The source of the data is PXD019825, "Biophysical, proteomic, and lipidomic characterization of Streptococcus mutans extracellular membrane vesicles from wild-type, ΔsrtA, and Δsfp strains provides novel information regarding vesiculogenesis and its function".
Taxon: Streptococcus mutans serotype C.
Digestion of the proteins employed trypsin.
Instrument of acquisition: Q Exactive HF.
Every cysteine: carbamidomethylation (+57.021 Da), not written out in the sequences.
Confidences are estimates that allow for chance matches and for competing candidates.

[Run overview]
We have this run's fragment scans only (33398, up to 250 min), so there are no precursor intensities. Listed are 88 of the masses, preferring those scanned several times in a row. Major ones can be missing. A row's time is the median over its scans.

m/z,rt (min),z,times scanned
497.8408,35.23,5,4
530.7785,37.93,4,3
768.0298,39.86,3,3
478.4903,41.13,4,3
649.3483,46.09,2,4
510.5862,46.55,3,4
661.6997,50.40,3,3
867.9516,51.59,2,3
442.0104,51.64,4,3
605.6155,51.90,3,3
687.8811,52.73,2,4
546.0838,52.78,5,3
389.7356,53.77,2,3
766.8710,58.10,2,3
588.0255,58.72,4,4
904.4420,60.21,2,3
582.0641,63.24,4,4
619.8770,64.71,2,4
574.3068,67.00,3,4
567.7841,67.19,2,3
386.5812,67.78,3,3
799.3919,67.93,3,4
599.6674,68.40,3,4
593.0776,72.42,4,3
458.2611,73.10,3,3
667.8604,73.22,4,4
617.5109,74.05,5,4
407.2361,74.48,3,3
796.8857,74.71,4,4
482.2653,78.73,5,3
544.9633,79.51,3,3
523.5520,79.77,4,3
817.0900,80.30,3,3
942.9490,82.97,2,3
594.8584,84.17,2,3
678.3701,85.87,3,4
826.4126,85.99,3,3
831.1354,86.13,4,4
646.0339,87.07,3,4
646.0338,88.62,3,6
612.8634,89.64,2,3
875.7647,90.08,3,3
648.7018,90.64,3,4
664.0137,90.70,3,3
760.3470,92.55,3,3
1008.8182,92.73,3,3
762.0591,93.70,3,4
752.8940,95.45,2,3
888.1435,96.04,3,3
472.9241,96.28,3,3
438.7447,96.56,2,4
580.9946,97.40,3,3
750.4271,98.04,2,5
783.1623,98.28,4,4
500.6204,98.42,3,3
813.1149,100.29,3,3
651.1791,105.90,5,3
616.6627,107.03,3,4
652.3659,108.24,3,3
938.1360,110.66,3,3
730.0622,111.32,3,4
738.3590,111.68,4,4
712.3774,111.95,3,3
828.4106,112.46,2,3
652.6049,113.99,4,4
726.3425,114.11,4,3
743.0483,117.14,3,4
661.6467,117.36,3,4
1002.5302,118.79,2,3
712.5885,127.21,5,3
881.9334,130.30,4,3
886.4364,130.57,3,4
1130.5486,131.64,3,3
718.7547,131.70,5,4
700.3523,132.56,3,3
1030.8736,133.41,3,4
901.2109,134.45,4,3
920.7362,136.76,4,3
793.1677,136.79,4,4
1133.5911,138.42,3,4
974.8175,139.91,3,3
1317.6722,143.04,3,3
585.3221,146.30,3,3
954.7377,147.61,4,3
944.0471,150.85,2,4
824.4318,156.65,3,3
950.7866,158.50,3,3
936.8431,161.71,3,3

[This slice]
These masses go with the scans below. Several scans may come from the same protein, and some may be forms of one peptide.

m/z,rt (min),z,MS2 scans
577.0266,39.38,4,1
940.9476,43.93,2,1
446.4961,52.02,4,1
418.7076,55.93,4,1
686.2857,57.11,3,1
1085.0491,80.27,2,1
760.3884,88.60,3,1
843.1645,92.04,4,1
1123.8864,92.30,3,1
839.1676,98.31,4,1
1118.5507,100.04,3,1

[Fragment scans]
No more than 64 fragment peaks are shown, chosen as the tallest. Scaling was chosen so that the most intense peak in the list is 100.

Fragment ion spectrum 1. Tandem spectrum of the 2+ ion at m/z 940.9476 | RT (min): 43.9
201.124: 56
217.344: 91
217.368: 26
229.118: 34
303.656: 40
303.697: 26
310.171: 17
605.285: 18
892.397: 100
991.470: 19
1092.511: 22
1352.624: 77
Fragment assignments: a2 (201.124) | b2 (229.118) | b3-18 (310.171) | y6 (605.285) | y9 (892.397) | y10 (991.470) | y11 (1092.511) | y13 (1352.624)
Plausible peptides: {"EVVSNPYTVGETASNGEK": "probable, 90%"}
From: Glucosyltransferase-I (gtfB, P08987)

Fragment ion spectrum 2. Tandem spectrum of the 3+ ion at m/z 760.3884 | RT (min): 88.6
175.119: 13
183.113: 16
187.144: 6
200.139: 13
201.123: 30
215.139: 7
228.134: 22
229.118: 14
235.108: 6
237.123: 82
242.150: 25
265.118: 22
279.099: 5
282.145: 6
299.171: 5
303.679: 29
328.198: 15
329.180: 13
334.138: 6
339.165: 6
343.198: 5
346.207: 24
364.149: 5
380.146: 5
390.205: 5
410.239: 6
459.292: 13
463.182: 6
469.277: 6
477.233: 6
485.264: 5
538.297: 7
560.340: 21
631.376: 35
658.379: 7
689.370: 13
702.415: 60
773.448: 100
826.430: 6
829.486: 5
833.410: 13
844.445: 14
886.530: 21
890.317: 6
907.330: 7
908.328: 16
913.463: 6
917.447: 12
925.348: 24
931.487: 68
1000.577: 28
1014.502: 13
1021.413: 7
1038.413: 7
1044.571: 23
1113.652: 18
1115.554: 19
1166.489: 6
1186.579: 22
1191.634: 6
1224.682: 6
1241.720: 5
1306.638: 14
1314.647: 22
Fragment assignments: int TI-28 (187.144) | y2-18 (200.139) | y2-17 (201.123) | int TI (215.139) | int LN (228.134) | a2 (237.123) | int QL (242.150) | b2 (265.118) | int YD (279.099) | int NIA (299.171) | y3-18 (328.198) | y3-17 (329.180) | y7-17^2 (343.198) | y3 (346.207) | b3 (380.146) | y4 (459.292) | int LQLN (469.277) | y5 (560.340) | y6 (631.376) | y7 (702.415) | y8 (773.448) | y9 (886.530) | b8-18 (907.330) | b8-17 (908.328) | b8 (925.348) | y10 (1000.577) | b9-17 (1021.413) | y11 (1113.652) | b10 (1166.489) | y12-17 (1224.682) | y12 (1241.720)
Plausible peptides: {"TYDDTSNQLQLNIAAATIQAK": "secure, 99%"}
From: Glucosyltransferase-I (gtfB, P08987)

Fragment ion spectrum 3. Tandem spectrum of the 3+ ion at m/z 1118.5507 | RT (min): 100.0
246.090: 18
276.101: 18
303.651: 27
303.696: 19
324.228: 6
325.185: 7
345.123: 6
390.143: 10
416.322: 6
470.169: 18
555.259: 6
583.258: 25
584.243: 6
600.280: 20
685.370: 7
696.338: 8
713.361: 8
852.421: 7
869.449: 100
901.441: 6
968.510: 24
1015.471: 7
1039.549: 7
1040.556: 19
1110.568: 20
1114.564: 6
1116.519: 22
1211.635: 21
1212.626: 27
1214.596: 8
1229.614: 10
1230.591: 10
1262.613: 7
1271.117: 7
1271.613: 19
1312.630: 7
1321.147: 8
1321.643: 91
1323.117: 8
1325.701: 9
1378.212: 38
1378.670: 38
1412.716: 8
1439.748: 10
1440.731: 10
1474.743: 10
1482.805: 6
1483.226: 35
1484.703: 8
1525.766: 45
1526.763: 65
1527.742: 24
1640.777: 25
Fragment assignments: b3 (276.101) | int PLI (324.228) | int NPL (325.185) | b4 (390.143) | b5-17 (470.169) | b6-17 (583.258) | b6 (600.280) | y5 (685.370) | b7-17 (696.338) | b7 (713.361) | y7-17 (852.421) | y7 (869.449) | y8 (968.510) | b10 (1015.471) | y9 (1039.549) | b11-18 (1110.568) | y11 (1211.635) | y24-17^2 (1312.630) | y24^2 (1321.147) | y14 (1525.766) | y14 isotope (1526.763) | y15 (1640.777)
Plausible peptides: {"SGMNPLITNSLVNRTDDNAETAAVPSYSFIR": "probable, 90%"}
From: Glucosyltransferase-I (gtfB, P08987) (or a close relative)

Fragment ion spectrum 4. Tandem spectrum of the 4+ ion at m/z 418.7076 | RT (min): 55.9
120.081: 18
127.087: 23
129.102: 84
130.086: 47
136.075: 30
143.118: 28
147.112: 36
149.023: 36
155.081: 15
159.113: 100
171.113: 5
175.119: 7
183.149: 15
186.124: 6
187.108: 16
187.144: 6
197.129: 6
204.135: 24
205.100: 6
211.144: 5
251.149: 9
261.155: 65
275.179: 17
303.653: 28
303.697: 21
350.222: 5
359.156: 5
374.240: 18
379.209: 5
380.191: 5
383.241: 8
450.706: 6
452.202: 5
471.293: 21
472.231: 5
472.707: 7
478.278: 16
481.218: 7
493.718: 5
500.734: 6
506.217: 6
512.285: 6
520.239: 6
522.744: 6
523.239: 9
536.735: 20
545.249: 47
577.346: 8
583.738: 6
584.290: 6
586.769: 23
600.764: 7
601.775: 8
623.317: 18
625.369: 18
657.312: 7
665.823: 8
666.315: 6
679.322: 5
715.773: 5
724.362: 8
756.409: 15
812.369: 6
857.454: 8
Fragment assignments: nothing assigned
Plausible peptides: no reliable match
Seems to contain ions of: VLHQVAGLTMLEHVK [z=4] - y1 (147.112) | y3 (383.241) | b4 (478.278) | y4 (512.285) | b5 (577.346) | y5 (625.369) | y6 (756.409) | y7 (857.454)

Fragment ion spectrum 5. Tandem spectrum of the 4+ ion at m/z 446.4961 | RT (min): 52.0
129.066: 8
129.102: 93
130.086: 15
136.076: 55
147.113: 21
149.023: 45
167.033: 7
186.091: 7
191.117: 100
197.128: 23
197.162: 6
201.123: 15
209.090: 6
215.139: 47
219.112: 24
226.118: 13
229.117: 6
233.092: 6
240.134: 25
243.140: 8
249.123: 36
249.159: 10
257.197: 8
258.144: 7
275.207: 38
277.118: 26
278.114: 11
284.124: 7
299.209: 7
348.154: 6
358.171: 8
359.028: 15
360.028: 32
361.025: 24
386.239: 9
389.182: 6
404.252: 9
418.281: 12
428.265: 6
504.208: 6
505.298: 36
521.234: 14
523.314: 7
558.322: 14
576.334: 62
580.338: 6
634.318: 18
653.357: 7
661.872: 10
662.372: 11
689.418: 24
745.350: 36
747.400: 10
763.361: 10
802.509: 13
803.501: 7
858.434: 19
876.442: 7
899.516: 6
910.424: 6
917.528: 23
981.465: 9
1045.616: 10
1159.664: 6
Fragment assignments: y1-18 (129.102) | y1-17 (130.086) | immonium Y (136.076) | y1 (147.113) | a2 (191.117) | int DL-28 (201.123) | b2 (219.112) | int DL (229.117) | int EK-18 (240.134) | int FE-28 (249.123) | y2-18 (257.197) | int EK (258.144) | y2 (275.207) | int FE (277.118) | int YN (278.114) | b3 (348.154) | int NKD (358.171) | y3-18 (386.239) | y3 (404.252) | y4 (505.298) | int YNKD (521.234) | y9^2 (523.314) | y5-18 (558.322) | y5 (576.334) | y10^2 (580.338) | y11-17^2 (653.357) | y11^2 (661.872) | y11^2 isotope (662.372) | y6 (689.418) | y7 (802.509) | y8-18 (899.516) | y8 (917.528) | b8 (981.465) | y9 (1045.616) | y10 (1159.664)
Plausible peptides: {"AFEIYNKDLLATEKK": "secure, 99%"}
From: Glucosyltransferase-I (gtfB, P08987) (or a close relative)

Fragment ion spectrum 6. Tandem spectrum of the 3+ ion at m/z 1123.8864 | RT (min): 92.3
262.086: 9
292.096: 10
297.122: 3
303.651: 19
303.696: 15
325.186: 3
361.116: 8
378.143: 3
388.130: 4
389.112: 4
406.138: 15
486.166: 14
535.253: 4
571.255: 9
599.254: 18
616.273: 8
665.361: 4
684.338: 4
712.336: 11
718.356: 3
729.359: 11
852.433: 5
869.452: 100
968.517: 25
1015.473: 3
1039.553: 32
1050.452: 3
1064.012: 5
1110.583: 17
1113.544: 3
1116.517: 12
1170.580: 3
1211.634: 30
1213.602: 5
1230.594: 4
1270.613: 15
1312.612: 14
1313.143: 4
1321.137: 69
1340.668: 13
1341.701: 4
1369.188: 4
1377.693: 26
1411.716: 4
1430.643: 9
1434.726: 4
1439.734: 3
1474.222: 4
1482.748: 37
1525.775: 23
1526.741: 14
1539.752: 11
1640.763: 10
Compared with scan 3, the neutral mass is about 16.01 Da heavier. Recurring here: scan 3's y7, y8, y9, y11, y14, y15 and y24^2. Shifted by that mass: that scan's b6 to 616.273, b7 to 729.359.
Fragment assignments: int M(+15.99)N (262.086) | b3 (292.096) | int NPL (325.186) | a4 (378.143) | b4-18 (388.130) | b4-17 (389.112) | b4 (406.138) | b5-17 (486.166) | b6-17 (599.254) | b6 (616.273) | b7-64 (665.361) | b7-17 (712.336) | b7 (729.359) | y7-17 (852.433) | y7 (869.452) | y8 (968.517) | b19^2 (1015.473) | y9 (1039.553) | y19^2 (1064.012) | y10 (1110.583) | y20^2 (1113.544) | y11 (1211.634) | y22^2 (1213.602) | y23^2 (1270.613) | y24-17^2 (1312.612) | y24^2 (1321.137) | y12 (1340.668) | y25-17^2 (1369.188) | y25^2 (1377.693) | y13 (1411.716) | y27-17^2 (1474.222) | y27^2 (1482.748) | y14 (1525.775) | y28^2 (1539.752) | y15 (1640.763)
Plausible peptides: {"SGM(+15.99)NPLITNSLVNRTDDNAETAAVPSYSFIR": "secure, 99%"}
From: Glucosyltransferase-I (gtfB, P08987) (or a close relative)

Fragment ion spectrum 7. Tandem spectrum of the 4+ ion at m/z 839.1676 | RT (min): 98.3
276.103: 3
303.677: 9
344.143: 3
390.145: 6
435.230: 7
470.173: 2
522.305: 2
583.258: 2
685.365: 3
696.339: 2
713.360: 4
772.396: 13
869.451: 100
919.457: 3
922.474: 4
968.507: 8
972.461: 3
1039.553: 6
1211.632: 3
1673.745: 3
The same neutral mass as scan 3, at another charge, but 2 min earlier. The peaks in common include that scan's b3, b4, b7, y5, y7, y8, y9 and y11.
Fragment assignments: b3 (276.103) | b4 (390.145) | y7^2 (435.230) | b5-17 (470.173) | y4 (522.305) | b6-17 (583.258) | y5 (685.365) | b7-17 (696.339) | b7 (713.360) | y6 (772.396) | y7 (869.451) | y8 (968.507) | y9 (1039.553) | y11 (1211.632)
Plausible peptides: {"SGMNPLITNSLVNRTDDNAETAAVPSYSFIR": "probable, 90%"}
From: Glucosyltransferase-I (gtfB, P08987) (or a close relative)

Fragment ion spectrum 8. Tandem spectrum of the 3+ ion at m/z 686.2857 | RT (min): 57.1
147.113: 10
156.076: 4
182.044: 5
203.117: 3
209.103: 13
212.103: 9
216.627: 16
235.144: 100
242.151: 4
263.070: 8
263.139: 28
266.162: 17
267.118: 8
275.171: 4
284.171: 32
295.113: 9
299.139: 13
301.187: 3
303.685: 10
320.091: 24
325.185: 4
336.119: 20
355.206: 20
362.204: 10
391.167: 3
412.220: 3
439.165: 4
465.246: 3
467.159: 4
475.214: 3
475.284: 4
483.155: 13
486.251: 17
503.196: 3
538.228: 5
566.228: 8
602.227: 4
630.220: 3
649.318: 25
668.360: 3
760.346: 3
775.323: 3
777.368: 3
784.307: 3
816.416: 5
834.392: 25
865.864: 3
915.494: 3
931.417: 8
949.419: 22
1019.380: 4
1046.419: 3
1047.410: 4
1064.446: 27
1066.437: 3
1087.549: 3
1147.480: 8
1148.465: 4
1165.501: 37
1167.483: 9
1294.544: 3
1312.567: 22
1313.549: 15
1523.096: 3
Fragment assignments: y1 (147.113) | int AH (209.103) | a2 (235.144) | int DM(+15.99) (263.070) | b2 (263.139) | y2-18 (266.162) | int M(+15.99)F-28 (267.118) | y2 (284.171) | int M(+15.99)F (295.113) | int GDM(+15.99) (320.091) | int YGD (336.119) | y3 (355.206) | int GDM(+15.99)F (467.159) | y8^2 (475.214) | int YGDM(+15.99) (483.155) | y4 (486.251) | y5 (649.318) | y6-17 (760.346) | y6 (777.368) | y7 (834.392) | y8-18 (931.417) | y8 (949.419) | y9-17 (1047.410) | y9 (1064.446) | y10-18 (1147.480) | y10-17 (1148.465) | y10 (1165.501) | y11-18 (1294.544) | y11 (1312.567)
Plausible peptides: {"VYYGDM(+15.99)FTDDGQYMAHK": "secure, 99%"}
From: Glucosyltransferase-I (gtfB, P08987) (or a close relative)

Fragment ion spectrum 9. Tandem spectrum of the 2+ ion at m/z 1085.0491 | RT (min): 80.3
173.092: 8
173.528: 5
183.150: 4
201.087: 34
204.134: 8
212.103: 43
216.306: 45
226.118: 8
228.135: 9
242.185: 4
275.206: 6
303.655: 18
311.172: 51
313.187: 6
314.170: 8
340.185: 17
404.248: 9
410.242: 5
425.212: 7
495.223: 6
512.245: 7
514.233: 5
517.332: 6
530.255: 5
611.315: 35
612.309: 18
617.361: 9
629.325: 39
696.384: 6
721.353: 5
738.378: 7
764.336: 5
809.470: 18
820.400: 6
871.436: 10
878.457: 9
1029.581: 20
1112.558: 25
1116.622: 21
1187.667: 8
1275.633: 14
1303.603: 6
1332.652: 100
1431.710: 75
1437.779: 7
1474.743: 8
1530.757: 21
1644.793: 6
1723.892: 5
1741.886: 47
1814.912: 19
Fragment assignments: a2 (173.092) | b2 (201.087) | int NP (212.103) | int IN (228.135) | int IK (242.185) | y2 (275.206) | int PNV (311.172) | int NVV (313.187) | b3 (314.170) | int PNVV (410.242) | int NPNV (425.212) | y4 (517.332) | y10-18^2 (629.325) | b7-17 (721.353) | b7 (738.378) | y15^2 (871.436) | y7 (878.457) | y9 (1112.558) | y10 (1275.633) | y11 (1332.652) | y12 (1431.710) | y13 (1530.757) | y15-18 (1723.892) | y15 (1741.886)
Plausible peptides: {"AEINPNVVGYSFTMEEIKK": "secure, 99%"}
From: Glucosyltransferase-I (gtfB, P08987) (or a close relative)

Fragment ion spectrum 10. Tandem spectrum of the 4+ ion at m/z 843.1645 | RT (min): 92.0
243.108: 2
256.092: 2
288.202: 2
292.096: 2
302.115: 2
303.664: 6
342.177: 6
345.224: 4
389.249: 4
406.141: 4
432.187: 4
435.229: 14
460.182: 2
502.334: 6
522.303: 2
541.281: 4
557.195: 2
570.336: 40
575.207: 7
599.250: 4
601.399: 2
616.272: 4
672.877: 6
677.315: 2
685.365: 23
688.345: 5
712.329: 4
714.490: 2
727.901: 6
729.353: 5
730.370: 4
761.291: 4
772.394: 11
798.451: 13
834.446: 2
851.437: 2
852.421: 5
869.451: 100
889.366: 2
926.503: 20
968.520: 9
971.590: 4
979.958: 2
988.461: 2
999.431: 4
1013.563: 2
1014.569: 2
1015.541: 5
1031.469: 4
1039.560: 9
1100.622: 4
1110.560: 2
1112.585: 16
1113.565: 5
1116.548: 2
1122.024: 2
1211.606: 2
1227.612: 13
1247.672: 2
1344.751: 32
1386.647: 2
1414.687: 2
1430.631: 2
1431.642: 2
The same neutral mass as scan 6, at another charge and at about the same time. Shared peaks include that scan's b3, b4, b6, b7, y7, y8 and y9.
Fragment assignments: y2 (288.202) | b3 (292.096) | b4 (406.141) | y7^2 (435.229) | y4 (522.303) | b6-17 (599.250) | b6 (616.272) | y5 (685.365) | b7-17 (712.329) | b7 (729.353) | y6 (772.394) | y7-18 (851.437) | y7-17 (852.421) | y7 (869.451) | y8 (968.520) | b18^2 (979.958) | b10 (1031.469) | y9 (1039.560) | b21-17^2 (1122.024)
Plausible peptides: {"SGM(+15.99)NPLITNSLVNRTDDNAETAAVPSYSFIR": "probable, 90%"}
From: Glucosyltransferase-I (gtfB, P08987) (or a close relative)

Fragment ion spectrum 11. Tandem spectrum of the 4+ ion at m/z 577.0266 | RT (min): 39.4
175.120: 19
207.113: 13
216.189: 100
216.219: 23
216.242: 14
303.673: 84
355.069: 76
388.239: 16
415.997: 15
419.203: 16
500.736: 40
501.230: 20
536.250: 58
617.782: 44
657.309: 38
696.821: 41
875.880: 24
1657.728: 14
Fragment assignments: y1 (175.120) | y3 (388.239) | y7^2 (419.203) | y8^2 (500.736) | y9^2 (536.250) | y10^2 (617.782) | y6-17 (657.309) | y12^2 (696.821) | y15^2 (875.880)
Plausible peptides: {"EAILKNEDGTYAYYGNDGRR": "probable, 90%"}
From: a variant or close relative of Glucosyltransferase-I (gtfB, P08987)

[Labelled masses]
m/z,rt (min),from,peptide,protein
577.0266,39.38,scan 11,EAILKNEDGTYAYYGNDGRR,a variant or close relative of gtfB
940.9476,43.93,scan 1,EVVSNPYTVGETASNGEK,gtfB
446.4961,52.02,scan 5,AFEIYNKDLLATEKK,gtfB (or a close relative)
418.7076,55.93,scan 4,unknown,-
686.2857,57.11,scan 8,VYYGDM(+15.99)FTDDGQYMAHK,gtfB (or a close relative)
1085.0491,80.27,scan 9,AEINPNVVGYSFTMEEIKK,gtfB (or a close relative)
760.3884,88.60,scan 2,TYDDTSNQLQLNIAAATIQAK,gtfB
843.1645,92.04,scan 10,SGM(+15.99)NPLITNSLVNRTDDNAETAAVPSYSFIR,gtfB (or a close relative)
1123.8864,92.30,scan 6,SGM(+15.99)NPLITNSLVNRTDDNAETAAVPSYSFIR,gtfB (or a close relative)
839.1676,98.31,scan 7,SGMNPLITNSLVNRTDDNAETAAVPSYSFIR,gtfB (or a close relative)
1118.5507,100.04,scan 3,SGMNPLITNSLVNRTDDNAETAAVPSYSFIR,gtfB (or a close relative)

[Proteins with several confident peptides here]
- Scans 1, 2, 3, 5, 6, 7, 8, 9, 10 and 11: 7 peptides of Glucosyltransferase-I (gtfB, P08987) or of its close relatives.